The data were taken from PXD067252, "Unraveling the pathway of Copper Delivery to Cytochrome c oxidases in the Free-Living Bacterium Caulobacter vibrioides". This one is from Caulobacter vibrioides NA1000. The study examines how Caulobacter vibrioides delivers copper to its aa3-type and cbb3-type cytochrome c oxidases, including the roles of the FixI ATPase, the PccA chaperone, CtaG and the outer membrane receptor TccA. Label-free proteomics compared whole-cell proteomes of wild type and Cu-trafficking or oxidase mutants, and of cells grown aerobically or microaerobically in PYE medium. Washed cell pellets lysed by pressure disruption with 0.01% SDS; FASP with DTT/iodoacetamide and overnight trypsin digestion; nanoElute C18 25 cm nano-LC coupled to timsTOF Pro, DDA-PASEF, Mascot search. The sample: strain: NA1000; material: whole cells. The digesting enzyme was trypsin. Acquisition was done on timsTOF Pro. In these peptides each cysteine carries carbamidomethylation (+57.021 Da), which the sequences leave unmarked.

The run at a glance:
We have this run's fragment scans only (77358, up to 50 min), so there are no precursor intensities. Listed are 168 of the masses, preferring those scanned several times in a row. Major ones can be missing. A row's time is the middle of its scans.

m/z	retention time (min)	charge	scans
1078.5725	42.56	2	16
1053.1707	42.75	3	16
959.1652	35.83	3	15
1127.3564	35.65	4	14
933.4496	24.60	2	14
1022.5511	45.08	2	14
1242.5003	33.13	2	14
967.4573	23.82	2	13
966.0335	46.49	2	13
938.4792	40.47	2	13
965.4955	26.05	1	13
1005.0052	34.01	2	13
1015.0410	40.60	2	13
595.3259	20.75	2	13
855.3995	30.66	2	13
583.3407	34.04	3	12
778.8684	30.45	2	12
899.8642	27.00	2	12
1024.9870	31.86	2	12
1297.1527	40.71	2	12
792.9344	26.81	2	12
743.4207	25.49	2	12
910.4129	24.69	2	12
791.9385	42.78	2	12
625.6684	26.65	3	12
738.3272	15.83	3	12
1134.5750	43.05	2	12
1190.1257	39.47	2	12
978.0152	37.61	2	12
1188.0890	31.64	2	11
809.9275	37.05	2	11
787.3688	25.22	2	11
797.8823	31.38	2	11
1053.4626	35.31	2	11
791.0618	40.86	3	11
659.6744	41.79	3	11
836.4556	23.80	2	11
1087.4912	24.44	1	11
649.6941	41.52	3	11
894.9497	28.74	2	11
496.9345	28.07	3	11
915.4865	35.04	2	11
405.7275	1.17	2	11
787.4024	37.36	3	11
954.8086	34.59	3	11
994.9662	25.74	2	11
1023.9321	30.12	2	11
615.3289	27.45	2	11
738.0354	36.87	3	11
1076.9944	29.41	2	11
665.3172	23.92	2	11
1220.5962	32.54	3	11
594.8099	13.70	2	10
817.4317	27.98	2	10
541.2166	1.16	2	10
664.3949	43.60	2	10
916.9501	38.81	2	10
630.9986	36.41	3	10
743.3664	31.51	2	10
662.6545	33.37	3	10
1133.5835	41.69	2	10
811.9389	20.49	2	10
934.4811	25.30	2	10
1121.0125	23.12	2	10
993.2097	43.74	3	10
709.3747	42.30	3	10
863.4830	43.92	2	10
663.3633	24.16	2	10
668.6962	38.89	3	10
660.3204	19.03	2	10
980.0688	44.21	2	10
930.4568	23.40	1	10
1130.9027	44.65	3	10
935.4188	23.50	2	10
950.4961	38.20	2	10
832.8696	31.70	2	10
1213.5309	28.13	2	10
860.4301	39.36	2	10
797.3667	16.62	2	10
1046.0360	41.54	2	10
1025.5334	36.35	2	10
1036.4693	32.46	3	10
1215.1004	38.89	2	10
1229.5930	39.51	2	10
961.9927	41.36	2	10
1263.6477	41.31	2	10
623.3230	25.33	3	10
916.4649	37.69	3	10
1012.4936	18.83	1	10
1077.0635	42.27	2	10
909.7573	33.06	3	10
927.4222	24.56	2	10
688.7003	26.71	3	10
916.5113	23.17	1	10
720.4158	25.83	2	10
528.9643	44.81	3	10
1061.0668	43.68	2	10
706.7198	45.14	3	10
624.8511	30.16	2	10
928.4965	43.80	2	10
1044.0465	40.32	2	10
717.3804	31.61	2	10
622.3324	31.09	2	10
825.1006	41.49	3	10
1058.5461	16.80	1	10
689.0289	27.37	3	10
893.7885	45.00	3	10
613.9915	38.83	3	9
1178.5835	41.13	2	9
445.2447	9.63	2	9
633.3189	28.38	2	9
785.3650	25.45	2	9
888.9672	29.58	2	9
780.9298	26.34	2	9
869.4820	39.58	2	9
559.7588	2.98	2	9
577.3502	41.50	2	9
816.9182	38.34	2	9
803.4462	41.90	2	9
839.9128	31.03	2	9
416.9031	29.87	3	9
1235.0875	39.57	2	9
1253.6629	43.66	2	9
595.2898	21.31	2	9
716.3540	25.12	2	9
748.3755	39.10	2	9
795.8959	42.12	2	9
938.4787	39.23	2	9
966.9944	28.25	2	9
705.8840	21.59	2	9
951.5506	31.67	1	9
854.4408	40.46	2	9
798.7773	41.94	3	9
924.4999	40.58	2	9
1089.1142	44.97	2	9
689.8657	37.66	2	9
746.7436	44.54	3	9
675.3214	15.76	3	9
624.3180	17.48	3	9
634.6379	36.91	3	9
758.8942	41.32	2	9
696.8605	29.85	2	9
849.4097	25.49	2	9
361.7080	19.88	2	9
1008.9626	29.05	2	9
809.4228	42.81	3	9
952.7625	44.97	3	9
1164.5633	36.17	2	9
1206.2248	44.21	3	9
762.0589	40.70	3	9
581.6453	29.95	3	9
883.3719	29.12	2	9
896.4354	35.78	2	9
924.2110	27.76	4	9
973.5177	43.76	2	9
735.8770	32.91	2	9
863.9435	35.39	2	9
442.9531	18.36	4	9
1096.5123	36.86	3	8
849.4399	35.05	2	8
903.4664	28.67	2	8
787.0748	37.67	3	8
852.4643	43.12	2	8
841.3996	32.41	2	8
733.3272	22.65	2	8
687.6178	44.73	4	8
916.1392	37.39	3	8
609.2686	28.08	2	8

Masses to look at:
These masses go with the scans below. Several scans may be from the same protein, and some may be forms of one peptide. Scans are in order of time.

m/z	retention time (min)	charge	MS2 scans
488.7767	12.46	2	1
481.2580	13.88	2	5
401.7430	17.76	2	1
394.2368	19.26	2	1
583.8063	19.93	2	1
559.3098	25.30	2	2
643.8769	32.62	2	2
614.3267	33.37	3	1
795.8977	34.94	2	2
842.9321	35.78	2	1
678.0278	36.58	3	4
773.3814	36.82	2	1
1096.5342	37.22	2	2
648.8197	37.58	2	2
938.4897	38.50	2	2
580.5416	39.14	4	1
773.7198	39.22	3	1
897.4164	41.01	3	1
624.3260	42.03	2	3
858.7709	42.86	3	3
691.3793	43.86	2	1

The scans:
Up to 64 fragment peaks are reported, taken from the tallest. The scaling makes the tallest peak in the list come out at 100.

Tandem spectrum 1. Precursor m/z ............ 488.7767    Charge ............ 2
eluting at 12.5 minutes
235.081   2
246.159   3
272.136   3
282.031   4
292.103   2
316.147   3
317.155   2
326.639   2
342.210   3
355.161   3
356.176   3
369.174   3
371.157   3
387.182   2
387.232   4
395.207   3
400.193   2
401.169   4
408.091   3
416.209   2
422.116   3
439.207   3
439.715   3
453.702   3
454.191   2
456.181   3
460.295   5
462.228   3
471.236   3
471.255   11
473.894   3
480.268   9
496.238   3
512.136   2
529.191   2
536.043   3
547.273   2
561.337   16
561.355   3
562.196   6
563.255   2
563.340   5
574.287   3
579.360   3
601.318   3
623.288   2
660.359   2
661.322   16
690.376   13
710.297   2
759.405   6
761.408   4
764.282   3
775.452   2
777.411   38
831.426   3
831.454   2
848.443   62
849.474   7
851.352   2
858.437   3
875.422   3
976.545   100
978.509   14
Peak identities: 246.16 y2 +AR, 460.30 y4 +TL, 561.34 y5 +T, 690.38 y6 +E, 777.41 y7 +S, 848.44 y8 +A, 416.21 b4, 342.21 y3-NH3, 759.41 y7-H2O, 831.43 y8-NH3, 480.27 parent-NH3^2, 976.55 parent
Proposed peptide: KASETTLAR (0.99)
Source protein: P-type Zn(2+) transporter (CCNA_02811, A0A0H3CA19)

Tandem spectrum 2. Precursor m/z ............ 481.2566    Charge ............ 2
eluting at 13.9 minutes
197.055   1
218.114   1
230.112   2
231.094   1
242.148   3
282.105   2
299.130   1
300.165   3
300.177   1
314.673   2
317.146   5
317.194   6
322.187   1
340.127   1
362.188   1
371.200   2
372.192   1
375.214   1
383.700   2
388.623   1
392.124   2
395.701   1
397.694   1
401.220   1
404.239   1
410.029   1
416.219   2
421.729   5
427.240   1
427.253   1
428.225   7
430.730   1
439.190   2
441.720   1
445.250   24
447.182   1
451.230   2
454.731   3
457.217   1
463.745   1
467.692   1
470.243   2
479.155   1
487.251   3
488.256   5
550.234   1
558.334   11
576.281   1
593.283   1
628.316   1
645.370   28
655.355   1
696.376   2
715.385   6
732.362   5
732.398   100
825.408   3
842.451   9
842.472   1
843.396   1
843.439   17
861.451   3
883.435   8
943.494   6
Peak identities: 317.19 y3 +AAR, 445.25 y4 +Q, 558.33 y5 +L, 645.37 y6 +S, 732.40 y7 +S, 430.73 y8^2 +Q, 230.11 b2 +TQ, 317.15 b3 +S, 300.17 y3-NH3, 427.24 y4-H2O, 428.23 y4-NH3, 314.67 y6-NH3^2, 715.39 y7-NH3, 842.45 y8-H2O, 843.44 y8-NH3, 421.73 y8-H2O^2, 299.13 b3-H2O, 242.15 internal LQ
Proposed peptide: TQSSLQAAR (0.99)
Source protein: Pentapeptide repeat protein (CCNA_02342, A0A0H3CBU5)

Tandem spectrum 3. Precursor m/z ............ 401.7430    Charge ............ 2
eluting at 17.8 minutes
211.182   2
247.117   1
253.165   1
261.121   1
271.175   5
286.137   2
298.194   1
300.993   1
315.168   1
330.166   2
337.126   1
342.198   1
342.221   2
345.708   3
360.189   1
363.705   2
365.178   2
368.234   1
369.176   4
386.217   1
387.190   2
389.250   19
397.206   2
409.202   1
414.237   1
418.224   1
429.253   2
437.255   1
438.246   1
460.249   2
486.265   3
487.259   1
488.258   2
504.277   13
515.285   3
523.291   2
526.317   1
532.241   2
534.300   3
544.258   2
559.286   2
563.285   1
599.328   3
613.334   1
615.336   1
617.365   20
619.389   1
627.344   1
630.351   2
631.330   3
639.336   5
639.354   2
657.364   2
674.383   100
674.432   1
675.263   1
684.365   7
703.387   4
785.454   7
Peak identities: 389.25 y3 +TLR, 504.28 y4 +D, 617.37 y5 +L, 674.38 y6 +G, 414.24 b4, 515.29 b5 +T, 271.18 y2-NH3, 486.27 y4-H2O, 487.26 y4-NH3, 657.36 y6-NH3, 397.21 b4-NH3, 330.17 internal LDT, 387.19 internal GLDT
Proposed peptide: KGLDTLR (0.99)
Source protein: Pentapeptide repeat protein (CCNA_02342, A0A0H3CBU5)

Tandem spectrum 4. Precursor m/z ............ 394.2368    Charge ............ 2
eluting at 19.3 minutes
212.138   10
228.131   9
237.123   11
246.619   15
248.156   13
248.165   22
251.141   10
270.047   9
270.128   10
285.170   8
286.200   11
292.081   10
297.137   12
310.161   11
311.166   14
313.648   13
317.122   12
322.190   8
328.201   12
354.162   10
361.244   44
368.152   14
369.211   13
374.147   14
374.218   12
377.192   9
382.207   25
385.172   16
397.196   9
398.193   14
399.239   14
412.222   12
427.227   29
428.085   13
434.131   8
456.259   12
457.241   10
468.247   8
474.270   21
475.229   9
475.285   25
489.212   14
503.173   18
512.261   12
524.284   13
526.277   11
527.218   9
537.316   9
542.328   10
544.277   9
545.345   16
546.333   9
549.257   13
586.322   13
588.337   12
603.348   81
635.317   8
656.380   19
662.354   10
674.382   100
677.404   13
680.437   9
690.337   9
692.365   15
Peak identities: 248.17 y2 +TK, 361.24 y3 +L, 475.29 y4 +N, 546.33 y5 +A, 603.35 y6 +G, 674.38 y7 +A, 427.23 b5, 586.32 y6-NH3, 656.38 y7-H2O
Proposed peptide: LAGANLTK (0.99)
Source protein: Pentapeptide repeat protein (CCNA_02342, A0A0H3CBU5)

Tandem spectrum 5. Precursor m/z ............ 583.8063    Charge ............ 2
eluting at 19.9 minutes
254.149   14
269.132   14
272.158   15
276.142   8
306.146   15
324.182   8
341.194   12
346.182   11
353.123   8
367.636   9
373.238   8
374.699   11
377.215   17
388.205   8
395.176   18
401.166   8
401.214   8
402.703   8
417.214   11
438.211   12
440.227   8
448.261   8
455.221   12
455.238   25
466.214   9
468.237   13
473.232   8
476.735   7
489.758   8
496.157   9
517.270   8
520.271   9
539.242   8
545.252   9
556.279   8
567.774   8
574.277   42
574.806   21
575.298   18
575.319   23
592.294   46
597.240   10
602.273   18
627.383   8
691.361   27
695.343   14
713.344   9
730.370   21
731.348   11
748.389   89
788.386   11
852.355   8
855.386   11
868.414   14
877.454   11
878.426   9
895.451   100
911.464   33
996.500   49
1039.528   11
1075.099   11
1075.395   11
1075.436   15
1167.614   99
Peak identities: 691.36 y5, 346.18 y5^2, 748.39 y6 +G, 374.70 y6^2, 895.45 y7 +F, 272.16 b3 +ASL, 730.37 y6-H2O, 731.35 y6-NH3, 877.45 y7-H2O, 878.43 y7-NH3, 254.15 b3-H2O, 401.21 b4-H2O, 574.81 parent-H2O^2, 575.30 parent-NH3^2, 545.25 internal CDLR
Proposed peptide: ASLFGCDLRK (0.35)
Source protein: Pentapeptide repeat protein (CCNA_02342, A0A0H3CBU5), if the peptide is right

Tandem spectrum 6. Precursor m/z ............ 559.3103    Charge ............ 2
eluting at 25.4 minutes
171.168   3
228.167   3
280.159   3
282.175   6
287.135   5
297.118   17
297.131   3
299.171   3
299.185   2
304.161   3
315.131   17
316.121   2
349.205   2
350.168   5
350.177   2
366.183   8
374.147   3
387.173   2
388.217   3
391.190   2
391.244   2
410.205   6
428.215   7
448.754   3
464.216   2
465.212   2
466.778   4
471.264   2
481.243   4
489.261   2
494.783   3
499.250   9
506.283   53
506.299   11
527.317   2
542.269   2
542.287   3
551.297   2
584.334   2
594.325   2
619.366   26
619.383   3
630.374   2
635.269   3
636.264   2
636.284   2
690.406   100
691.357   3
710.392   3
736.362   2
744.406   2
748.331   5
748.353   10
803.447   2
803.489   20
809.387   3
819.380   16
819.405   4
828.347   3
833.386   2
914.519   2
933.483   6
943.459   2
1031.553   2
Peak identities: 506.28 y4, 619.37 y5 +I, 690.41 y6 +A, 803.49 y7 +I, 494.78 y9^2 +GQ, 315.13 b3 +EGQ, 428.22 b4 +I, 499.25 b5 +A, 489.26 y4-NH3, 914.52 y8-NH3, 297.12 b3-H2O, 410.21 b4-H2O, 481.24 b5-H2O, 594.33 b6-H2O, 287.14 a3, 299.17 internal GQI
Proposed peptide: EGQIAIPHPR (0.99)
Source protein: Pentapeptide repeat protein (CCNA_02342, A0A0H3CBU5)

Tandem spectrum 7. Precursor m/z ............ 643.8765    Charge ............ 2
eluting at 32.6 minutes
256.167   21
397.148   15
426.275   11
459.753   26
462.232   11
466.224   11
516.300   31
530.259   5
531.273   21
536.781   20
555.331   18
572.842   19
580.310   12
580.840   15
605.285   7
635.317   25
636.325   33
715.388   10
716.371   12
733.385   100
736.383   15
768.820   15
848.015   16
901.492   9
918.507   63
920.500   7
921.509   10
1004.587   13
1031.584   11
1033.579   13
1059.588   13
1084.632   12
Peak identities: 466.22 y4, 636.33 y6 +GL, 733.39 y7 +P, 918.51 y9 +GK, 459.75 y9^2, 1031.58 y10 +I, 516.30 y10^2, 572.84 y11^2 +I, 256.17 b3 +AAI, 426.28 b5 +IG, 715.39 y7-H2O, 716.37 y7-NH3, 901.49 y9-NH3, 530.26 internal PGLFD
Proposed peptide: AAIIGKPGLFDGK (0.99)
Source protein: P-type Zn(2+) transporter (CCNA_02811, A0A0H3CA19)

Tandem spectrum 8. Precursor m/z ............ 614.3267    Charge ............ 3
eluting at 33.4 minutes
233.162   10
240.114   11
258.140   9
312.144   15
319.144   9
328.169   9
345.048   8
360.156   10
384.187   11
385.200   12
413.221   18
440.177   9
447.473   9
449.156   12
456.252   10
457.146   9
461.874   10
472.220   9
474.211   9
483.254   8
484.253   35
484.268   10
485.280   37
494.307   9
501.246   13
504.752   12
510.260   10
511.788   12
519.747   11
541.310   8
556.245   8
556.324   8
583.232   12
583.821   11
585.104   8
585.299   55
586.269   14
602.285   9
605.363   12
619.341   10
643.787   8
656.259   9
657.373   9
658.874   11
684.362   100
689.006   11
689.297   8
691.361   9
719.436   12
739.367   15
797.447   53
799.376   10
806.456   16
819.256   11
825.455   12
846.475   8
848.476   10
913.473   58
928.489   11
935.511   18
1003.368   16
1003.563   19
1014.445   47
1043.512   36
Peak identities: 413.22 y3 +HEK, 484.25 y4 +A, 585.30 y5 +T, 684.36 y6 +V, 797.45 y7 +I, 928.49 y8 +M, 1043.51 y9 +D, 485.28 b4, 556.32 b5 +A, 913.47 b8 +ELD, 258.14 y2-H2O, 360.16 internal LDM
Proposed peptide: RLSQAELDMIVTAHEK (0.99)
Source protein: Pentapeptide repeat protein (CCNA_02342, A0A0H3CBU5)

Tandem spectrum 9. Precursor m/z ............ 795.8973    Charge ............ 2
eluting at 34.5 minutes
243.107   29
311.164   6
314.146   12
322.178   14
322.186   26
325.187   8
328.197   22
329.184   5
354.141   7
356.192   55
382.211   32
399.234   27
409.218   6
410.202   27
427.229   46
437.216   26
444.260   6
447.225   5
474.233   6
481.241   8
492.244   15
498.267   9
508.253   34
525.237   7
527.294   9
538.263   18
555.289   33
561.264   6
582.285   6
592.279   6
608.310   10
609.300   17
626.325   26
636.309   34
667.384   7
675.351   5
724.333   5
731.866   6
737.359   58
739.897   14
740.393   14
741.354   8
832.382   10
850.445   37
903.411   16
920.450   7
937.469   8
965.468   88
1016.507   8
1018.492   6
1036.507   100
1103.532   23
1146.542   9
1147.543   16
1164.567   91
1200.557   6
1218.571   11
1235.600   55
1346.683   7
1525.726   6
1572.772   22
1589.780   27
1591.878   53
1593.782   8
Peak identities: 322.19 y2 +FR, 437.22 y3 +D, 508.25 y4 +A, 636.31 y5 +Q, 737.36 y6 +T, 850.45 y7 +L, 965.47 y8 +D, 1036.51 y9 +A, 1164.57 y10 +Q, 1235.60 y11 +A, 731.87 y13^2 +NL, 243.11 b3 +GAN, 356.19 b4 +L, 427.23 b5 +A, 555.29 b6 +Q, 626.33 b7 +A, 741.35 b8 +D, 474.23 y8-H2O^2, 1018.49 y9-H2O, 1146.54 y10-H2O, 1147.54 y10-NH3, 1218.57 y11-NH3, 409.22 b5-H2O, 410.20 b5-NH3, 538.26 b6-NH3, 608.31 b7-H2O, 609.30 b7-NH3, 724.33 b8-NH3, 937.47 b10-H2O, 328.20 a4, 399.23 a5, 527.29 a6
Proposed peptide: GANLAQADLTQADFR (0.99)
Source protein: Pentapeptide repeat protein (CCNA_02342, A0A0H3CBU5)

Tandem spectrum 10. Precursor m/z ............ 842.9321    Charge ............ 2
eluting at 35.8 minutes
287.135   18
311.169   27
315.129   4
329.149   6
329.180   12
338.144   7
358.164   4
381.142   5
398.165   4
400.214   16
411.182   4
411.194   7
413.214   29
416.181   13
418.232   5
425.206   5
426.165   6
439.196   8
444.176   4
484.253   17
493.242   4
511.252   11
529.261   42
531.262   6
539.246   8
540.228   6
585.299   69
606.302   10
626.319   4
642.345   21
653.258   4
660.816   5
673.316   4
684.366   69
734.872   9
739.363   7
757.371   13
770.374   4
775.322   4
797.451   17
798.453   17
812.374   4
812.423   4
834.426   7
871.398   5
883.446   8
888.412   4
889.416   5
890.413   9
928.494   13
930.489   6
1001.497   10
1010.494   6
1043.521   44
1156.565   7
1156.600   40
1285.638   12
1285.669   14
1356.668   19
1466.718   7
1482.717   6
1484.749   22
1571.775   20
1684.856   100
Compared with scan 8, the neutral mass is about 156.11 Da lighter. Recurring here: scan 8's y3, y4, y5, y6, y7, y8 and y9. Shifted by that mass: that scan's b4 to 329.18 (b3 here), b5 to 400.21 (b4 here), b8 to 757.37 (b7 here).
Peak identities: 413.21 y3 +HEK, 484.25 y4 +A, 585.30 y5 +T, 684.37 y6 +V, 797.45 y7 +I, 928.49 y8 +M, 1043.52 y9 +D, 1156.60 y10 +L, 1285.64 y11 +E, 1356.67 y12 +A, 1484.75 y13 +Q, 1571.78 y14 +S, 329.18 b3 +LSQ, 400.21 b4 +A, 529.26 b5 +E, 642.35 b6 +L, 757.37 b7 +D, 888.41 b8 +M, 1001.50 b9 +I, 1466.72 y13-H2O, 311.17 b3-H2O, 511.25 b5-H2O, 739.36 b7-H2O, 834.43 parent-NH3^2, 1684.86 parent, 287.14 internal SQA, 338.14 internal AHE, 358.16 internal ELD, 439.20 internal TAHE
Proposed peptide: LSQAELDMIVTAHEK (0.99)
Source protein: Pentapeptide repeat protein (CCNA_02342, A0A0H3CBU5)

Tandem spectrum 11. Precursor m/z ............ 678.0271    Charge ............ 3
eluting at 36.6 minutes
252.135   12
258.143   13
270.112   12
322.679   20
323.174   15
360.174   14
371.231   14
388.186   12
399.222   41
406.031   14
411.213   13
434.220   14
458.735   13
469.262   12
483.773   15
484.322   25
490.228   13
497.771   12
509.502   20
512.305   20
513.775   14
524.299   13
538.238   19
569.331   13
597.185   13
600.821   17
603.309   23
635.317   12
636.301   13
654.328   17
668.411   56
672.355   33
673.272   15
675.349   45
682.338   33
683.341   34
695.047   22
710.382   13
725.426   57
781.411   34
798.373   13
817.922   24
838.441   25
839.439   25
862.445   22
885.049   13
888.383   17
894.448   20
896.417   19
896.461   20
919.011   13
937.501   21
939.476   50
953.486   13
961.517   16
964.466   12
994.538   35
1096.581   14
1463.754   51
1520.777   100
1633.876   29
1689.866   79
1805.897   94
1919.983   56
Peak identities: 469.26 y8^2, 1463.75 y14, 1520.78 y15 +G, 1633.88 y16 +L, 1805.90 y18 +DG, 399.22 b4, 512.31 b5 +L, 569.33 b6 +G, 781.41 b8 +PD, 838.44 b9 +G, 937.50 b10 +V, 411.21 y7-NH3^2, 675.35 y13-NH3^2, 894.45 y18-H2O^2, 371.23 a4, 672.36 parent-NH3^3, 839.44 b9+i
Proposed peptide: IIDGLGPDGVSAVSYEVGKR (0.90)
Source protein: NADH-quinone oxidoreductase chain L (nuoL, A0A0H3C8S0)

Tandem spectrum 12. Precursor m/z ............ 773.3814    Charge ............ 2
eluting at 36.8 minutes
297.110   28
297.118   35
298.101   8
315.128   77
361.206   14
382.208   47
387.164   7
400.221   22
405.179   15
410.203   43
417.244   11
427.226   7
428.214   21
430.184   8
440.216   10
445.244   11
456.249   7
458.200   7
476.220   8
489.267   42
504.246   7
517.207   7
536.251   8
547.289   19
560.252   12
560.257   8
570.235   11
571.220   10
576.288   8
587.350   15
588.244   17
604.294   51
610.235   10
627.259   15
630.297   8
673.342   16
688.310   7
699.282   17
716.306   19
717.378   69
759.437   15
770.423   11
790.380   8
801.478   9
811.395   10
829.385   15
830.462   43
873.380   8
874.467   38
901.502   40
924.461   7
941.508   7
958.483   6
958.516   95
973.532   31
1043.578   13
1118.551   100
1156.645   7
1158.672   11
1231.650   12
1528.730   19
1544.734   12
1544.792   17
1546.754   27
Peak identities: 361.21 y3 +DVK, 489.27 y5 +GA, 604.29 y6 +D, 717.38 y7 +L, 830.46 y8 +I, 901.50 y9 +A, 958.52 y10 +G, 1118.55 y11 +C, 673.34 y13^2 +NL, 315.13 b3 +EAN, 428.21 b4 +L, 588.24 b5 +C, 716.31 b7 +GA, 829.39 b8 +I, 297.12 b3-H2O, 298.10 b3-NH3, 410.20 b4-H2O, 570.24 b5-H2O, 571.22 b5-NH3, 627.26 b6-H2O, 699.28 b7-NH3, 924.46 b9-H2O, 400.22 a4, 560.25 a5, 688.31 a7
Proposed peptide: EANLCGAILDGADVK (0.99)
Source protein: Pentapeptide repeat protein (CCNA_02342, A0A0H3CBU5)

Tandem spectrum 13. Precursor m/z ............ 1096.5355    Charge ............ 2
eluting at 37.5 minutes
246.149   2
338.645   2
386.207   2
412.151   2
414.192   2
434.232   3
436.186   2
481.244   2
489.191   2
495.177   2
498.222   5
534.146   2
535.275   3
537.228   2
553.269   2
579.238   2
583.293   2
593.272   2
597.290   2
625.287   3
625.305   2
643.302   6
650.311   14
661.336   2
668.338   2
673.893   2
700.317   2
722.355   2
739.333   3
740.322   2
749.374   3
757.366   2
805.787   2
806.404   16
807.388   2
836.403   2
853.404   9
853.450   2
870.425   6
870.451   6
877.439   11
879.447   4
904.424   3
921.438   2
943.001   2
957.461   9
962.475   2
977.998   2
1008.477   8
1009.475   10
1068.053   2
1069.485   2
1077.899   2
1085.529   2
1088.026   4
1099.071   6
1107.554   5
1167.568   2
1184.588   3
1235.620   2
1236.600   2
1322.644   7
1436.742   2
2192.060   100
Peak identities: 434.23 y4, 535.28 y5 +T, 650.31 y6 +D, 749.37 y7 +V, 806.40 y8 +G, 877.44 y9 +A, 1008.48 y10 +M, 1107.55 y11 +V, 1235.62 y13 +GA, 1322.64 y14 +S, 386.21 b4, 643.30 b7 +EGA, 870.43 b9 +NL, 957.46 b10 +S, 1085.53 b12 +GA, 1184.59 b13 +V, 498.22 b5-NH3, 625.29 b7-H2O, 739.33 b8-H2O, 740.32 b8-NH3, 853.40 b9-NH3, 1167.57 b13-NH3, 1088.03 parent-NH3^2, 2192.06 parent, 1009.48 y10+i
Proposed peptide: GTNLEGANLSGAVMAGVDTSTAR (0.99)
Source protein: Pentapeptide repeat protein (CCNA_02342, A0A0H3CBU5)

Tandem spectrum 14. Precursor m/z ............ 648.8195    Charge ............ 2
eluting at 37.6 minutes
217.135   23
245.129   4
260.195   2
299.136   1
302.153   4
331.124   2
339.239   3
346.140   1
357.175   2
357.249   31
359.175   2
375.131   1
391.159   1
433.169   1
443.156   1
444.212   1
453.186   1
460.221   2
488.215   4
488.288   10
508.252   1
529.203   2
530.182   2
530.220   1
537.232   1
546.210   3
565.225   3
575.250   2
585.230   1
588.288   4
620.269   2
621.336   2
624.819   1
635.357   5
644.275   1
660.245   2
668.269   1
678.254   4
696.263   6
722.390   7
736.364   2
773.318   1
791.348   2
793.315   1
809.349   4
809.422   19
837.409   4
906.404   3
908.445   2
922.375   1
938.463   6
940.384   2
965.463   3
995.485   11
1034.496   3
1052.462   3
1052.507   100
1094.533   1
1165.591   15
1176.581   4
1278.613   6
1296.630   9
Peak identities: 260.20 y2 +LK, 357.25 y3 +P, 488.29 y4 +M, 635.36 y5 +F, 722.39 y6 +S, 809.42 y7 +S, 938.46 y8 +E, 995.49 y9 +G, 1052.51 y10 +G, 1165.59 y11 +I, 245.13 b2 +MI, 302.15 b3 +G, 359.18 b4 +G, 488.22 b5 +E, 575.25 b6 +S, 809.35 b8 +SF, 940.38 b9 +M, 339.24 y3-H2O, 1034.50 y10-H2O, 644.28 b7-H2O, 922.38 b9-H2O, 217.14 a2, 460.22 a5, 1296.63 parent, 331.12 internal GGES, 357.18 internal IGGE
Proposed peptide: MIGGESSFMPLK (0.99)
Source protein: Protein translocase subunit SecY (secY, A0A0H3C710)

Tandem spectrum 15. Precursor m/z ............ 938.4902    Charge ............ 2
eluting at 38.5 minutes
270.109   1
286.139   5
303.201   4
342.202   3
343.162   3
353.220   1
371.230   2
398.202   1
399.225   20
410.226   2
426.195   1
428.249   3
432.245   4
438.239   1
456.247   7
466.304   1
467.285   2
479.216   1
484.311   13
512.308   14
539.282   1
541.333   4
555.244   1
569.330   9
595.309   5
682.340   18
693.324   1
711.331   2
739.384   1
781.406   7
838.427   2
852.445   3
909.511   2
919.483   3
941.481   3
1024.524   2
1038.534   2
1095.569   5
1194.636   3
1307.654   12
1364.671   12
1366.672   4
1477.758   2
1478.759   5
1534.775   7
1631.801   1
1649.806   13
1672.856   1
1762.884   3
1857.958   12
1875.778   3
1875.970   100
Relative to scan 11, the neutral mass is about 156.09 Da lighter. Shared peaks include scan 11's b4, b5, b6, b8 and b9. Moved by the same mass: scan 11's y14 to 1307.65 (y13 here), y15 to 1364.67 (y14 here), y16 to 1477.76 (y15 here), y18 to 1649.81 (y17 here).
Peak identities: 303.20 y3 +VGK, 432.25 y4 +E, 595.31 y5 +Y, 682.34 y6 +S, 852.45 y8 +AV, 1038.53 y10 +VS, 1307.65 y13 +PDG, 1364.67 y14 +G, 1477.76 y15 +L, 739.38 y15^2, 1534.78 y16 +G, 1649.81 y17 +D, 1762.88 y18 +I, 342.20 b3 +IID, 399.23 b4 +G, 512.31 b5 +L, 569.33 b6 +G, 781.41 b8 +PD, 838.43 b9 +G, 1024.52 b11 +VS, 1095.57 b12 +A, 1194.64 b13 +V, 1672.86 b17, 539.28 y11-H2O^2, 1631.80 y17-H2O, 919.48 b10-H2O, 371.23 a4, 484.31 a5, 541.33 a6, 1875.97 parent, 270.11 internal GPD, 286.14 internal IDG, 343.16 internal DGLG, 479.22 internal VSYE
Proposed peptide: IIDGLGPDGVSAVSYEVGK (0.99)
Source protein: NADH-quinone oxidoreductase chain L (nuoL, A0A0H3C8S0)

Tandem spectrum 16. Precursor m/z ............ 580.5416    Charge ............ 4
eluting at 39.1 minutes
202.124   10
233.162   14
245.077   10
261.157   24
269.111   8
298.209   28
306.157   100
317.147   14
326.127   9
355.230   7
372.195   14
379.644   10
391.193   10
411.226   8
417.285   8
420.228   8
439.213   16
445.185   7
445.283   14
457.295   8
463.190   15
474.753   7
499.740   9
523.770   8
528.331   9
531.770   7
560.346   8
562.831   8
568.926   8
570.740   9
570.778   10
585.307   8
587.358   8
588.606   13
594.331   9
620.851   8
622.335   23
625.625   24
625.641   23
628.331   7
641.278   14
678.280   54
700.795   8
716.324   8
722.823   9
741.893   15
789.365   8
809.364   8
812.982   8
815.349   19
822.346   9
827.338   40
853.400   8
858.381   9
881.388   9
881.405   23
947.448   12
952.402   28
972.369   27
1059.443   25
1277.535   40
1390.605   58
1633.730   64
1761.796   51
Peak identities: 306.16 y2 +MR, 678.28 y5 +EQD, 815.35 y6 +H, 952.40 y7 +H, 570.74 y9^2 +GM, 1277.54 y10 +H, 1390.61 y11 +I, 1633.73 y14 +GSV, 568.93 y15^3 +A, 1761.80 y16 +G, 881.41 y16^2, 625.63 y17^3 +L, 298.21 b3 +ALL, 445.28 b4 +F, 417.29 a4, 233.16 internal LF-CO, 261.16 internal LF, 326.13 internal HGM, 439.21 internal IHGM, 463.19 internal HGMH
Proposed peptide: ALLFLGAGSVIHGMHHEQDMR (0.99)
Source protein: NADH-quinone oxidoreductase chain L (nuoL, A0A0H3C8S0)

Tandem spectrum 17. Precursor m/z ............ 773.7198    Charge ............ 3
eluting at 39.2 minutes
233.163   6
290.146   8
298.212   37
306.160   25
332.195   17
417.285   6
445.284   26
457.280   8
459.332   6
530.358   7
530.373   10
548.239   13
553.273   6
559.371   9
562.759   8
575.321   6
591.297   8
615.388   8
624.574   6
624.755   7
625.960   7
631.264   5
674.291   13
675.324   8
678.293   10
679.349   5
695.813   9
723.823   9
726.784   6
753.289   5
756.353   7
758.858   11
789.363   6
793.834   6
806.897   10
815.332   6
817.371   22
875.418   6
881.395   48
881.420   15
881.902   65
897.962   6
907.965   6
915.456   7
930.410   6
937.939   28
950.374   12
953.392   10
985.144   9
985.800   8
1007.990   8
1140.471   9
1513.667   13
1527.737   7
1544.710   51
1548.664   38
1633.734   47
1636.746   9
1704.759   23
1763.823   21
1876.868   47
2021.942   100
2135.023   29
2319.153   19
The same neutral mass as scan 16, at another charge and at about the same time. Recurring here: scan 16's b3, b4, y2, y5, y14 and y16^2.
Peak identities: 306.16 y2 +MR, 678.29 y5 +EQD, 1140.47 y9, 695.81 y11^2 +IH, 1633.73 y14 +GSV, 817.37 y14^2, 1704.76 y15 +A, 881.40 y16^2 +G, 937.94 y17^2 +L, 2021.94 y18 +F, 2135.02 y19 +L, 298.21 b3 +ALL, 445.28 b4 +F, 615.39 b6 +LG, 417.29 a4, 2319.15 parent, 881.90 y16^2+i
Proposed peptide: ALLFLGAGSVIHGMHHEQDMR (0.99)
Source protein: NADH-quinone oxidoreductase chain L (nuoL, A0A0H3C8S0)

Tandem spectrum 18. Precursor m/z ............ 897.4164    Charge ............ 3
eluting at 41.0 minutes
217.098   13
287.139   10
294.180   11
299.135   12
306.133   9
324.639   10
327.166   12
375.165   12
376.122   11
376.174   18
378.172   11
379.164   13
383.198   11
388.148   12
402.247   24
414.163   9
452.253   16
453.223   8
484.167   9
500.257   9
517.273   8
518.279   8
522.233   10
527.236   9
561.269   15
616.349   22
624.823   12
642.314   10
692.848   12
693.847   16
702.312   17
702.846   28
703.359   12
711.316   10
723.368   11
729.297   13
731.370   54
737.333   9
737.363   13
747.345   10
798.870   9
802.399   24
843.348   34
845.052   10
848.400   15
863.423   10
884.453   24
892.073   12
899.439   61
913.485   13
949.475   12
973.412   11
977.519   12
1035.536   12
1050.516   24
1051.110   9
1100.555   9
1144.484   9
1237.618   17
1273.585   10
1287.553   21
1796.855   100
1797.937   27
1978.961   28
Peak identities: 294.18 y2 +FK, 452.25 y4 +SA, 884.45 y8, 692.85 y13^2, 729.30 b7, 843.35 b8 +N, 798.87 y16-NH3^2, 484.17 b5-NH3, 287.14 a3
Proposed peptide: QGEADEVNFSGATLDGSQFEGVSAFK (0.60)
Source protein: Pentapeptide repeat protein (CCNA_02342, A0A0H3CBU5), if the peptide is right

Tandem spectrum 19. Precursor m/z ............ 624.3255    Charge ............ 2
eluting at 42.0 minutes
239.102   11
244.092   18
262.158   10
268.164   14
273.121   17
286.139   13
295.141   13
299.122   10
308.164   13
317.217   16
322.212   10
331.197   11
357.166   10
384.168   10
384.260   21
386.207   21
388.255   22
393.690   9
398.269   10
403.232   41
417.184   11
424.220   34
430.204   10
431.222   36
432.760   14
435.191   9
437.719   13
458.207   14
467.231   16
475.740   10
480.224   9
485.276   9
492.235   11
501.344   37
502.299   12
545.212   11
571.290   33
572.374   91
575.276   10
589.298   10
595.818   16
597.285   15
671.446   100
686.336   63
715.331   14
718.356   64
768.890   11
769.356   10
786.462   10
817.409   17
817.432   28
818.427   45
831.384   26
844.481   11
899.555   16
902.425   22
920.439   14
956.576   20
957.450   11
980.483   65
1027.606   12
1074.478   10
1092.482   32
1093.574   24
Peak identities: 424.22 y3 +YNK, 571.29 y4 +F, 718.36 y5 +F, 817.43 y6 +V, 980.48 y7 +Y, 1093.57 y8 +L, 595.82 y9^2 +P, 268.16 b3 +GPL, 431.22 b4 +Y, 403.23 a4, 458.21 internal FFY
Proposed peptide: GPLYVFFYNK (0.99)
Source protein: NADH-quinone oxidoreductase chain L (nuoL, A0A0H3C8S0)

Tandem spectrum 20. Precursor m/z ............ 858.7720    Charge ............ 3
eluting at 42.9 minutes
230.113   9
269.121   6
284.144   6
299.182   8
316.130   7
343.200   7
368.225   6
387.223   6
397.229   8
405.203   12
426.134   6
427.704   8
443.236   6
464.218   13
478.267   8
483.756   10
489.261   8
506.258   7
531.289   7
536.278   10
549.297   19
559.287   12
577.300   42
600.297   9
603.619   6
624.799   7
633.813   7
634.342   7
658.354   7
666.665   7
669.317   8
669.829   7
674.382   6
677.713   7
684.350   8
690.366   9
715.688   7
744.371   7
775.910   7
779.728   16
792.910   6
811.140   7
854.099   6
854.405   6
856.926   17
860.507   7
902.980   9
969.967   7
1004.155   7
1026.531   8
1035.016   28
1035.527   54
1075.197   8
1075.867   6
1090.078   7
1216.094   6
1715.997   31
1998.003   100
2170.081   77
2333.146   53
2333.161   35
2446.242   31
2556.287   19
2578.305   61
Peak identities: 634.34 y5, 600.30 y10^2, 1998.00 y17, 1035.02 y18^2 +A, 2170.08 y19 +T, 2333.15 y20 +Y, 2446.24 y21 +I, 506.26 b5, 577.30 b6 +A, 856.93 b16^2, 559.29 b6-H2O, 744.37 b14-NH3^2, 478.27 a5, 1035.53 y18^2+i
Proposed peptide: GAIYTAPTNHVLHEAHEVAMWVK (0.90)
Source protein: NADH-quinone oxidoreductase chain L (nuoL, A0A0H3C8S0)

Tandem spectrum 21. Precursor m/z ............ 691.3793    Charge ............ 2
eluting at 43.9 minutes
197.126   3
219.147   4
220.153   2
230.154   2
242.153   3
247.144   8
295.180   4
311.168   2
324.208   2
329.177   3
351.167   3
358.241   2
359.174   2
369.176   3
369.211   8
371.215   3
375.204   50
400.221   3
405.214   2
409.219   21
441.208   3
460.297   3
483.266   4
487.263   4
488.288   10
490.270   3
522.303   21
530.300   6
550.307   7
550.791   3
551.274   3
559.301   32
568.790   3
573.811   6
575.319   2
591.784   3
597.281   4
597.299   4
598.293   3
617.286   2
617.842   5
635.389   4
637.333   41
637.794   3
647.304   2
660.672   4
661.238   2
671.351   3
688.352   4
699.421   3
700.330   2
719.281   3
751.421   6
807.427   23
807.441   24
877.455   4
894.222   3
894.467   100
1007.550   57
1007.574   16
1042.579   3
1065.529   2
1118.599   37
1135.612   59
Peak identities: 409.22 y3 +SFR, 522.30 y4 +L, 637.33 y5 +D, 807.44 y7 +GL, 894.47 y8 +S, 1007.55 y9 +L, 1135.61 y10 +Q, 617.84 y11^2 +V, 247.14 b2 +FV, 375.20 b3 +Q, 488.29 b4 +L, 575.32 b5 +S, 1118.60 y10-NH3, 559.30 y10-H2O^2, 219.15 a2
Proposed peptide: FVQLSGLDLSFR (0.99)
Source protein: Pentapeptide repeat protein (CCNA_02342, A0A0H3CBU5)

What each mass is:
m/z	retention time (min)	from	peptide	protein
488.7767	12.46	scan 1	KASETTLAR	P-type Zn(2+) transporter (A0A0H3CA19)
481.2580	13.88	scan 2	TQSSLQAAR	Pentapeptide repeat protein (A0A0H3CBU5)
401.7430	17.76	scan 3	KGLDTLR	Pentapeptide repeat protein (A0A0H3CBU5)
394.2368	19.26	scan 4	LAGANLTK	Pentapeptide repeat protein (A0A0H3CBU5)
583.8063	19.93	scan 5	ASLFGCDLRK (only a guess)	Pentapeptide repeat protein (A0A0H3CBU5), if the peptide is right
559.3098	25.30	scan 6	EGQIAIPHPR	Pentapeptide repeat protein (A0A0H3CBU5)
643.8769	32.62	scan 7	AAIIGKPGLFDGK	P-type Zn(2+) transporter (A0A0H3CA19)
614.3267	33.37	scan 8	RLSQAELDMIVTAHEK	Pentapeptide repeat protein (A0A0H3CBU5)
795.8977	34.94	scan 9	GANLAQADLTQADFR	Pentapeptide repeat protein (A0A0H3CBU5)
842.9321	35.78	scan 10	LSQAELDMIVTAHEK	Pentapeptide repeat protein (A0A0H3CBU5)
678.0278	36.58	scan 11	IIDGLGPDGVSAVSYEVGKR	nuoL
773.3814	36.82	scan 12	EANLCGAILDGADVK	Pentapeptide repeat protein (A0A0H3CBU5)
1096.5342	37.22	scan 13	GTNLEGANLSGAVMAGVDTSTAR	Pentapeptide repeat protein (A0A0H3CBU5)
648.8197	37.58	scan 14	MIGGESSFMPLK	secY
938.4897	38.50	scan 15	IIDGLGPDGVSAVSYEVGK	nuoL
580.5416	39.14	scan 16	ALLFLGAGSVIHGMHHEQDMR	nuoL
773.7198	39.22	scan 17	ALLFLGAGSVIHGMHHEQDMR	nuoL
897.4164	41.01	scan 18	QGEADEVNFSGATLDGSQFEGVSAFK (uncertain)	Pentapeptide repeat protein (A0A0H3CBU5), if the peptide is right
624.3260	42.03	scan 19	GPLYVFFYNK	nuoL
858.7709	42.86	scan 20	GAIYTAPTNHVLHEAHEVAMWVK	nuoL
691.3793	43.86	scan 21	FVQLSGLDLSFR	Pentapeptide repeat protein (A0A0H3CBU5)

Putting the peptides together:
- Scans 1 and 7: 2 peptides of P-type Zn(2+) transporter (CCNA_02811, A0A0H3CA19). These scans cover residues 250-258 and 445-457 of its 677 residues.
- Scans 2, 3, 4, 6, 8, 9, 10, 12, 13 and 21: 10 peptides of Pentapeptide repeat protein (CCNA_02342, A0A0H3CBU5). These scans cover residues 12-27, 42-53, 107-138, 188-225, 334-341 and 360-368 of its 421 residues. Scans 5 and 18 may belong here too.
- Scans 11, 15, 16, 17, 19 and 20: 5 peptides of NADH-quinone oxidoreductase chain L (nuoL, A0A0H3C8S0). These scans cover residues 351-371, 539-561, 596-605 and 635-654 of its 686 residues.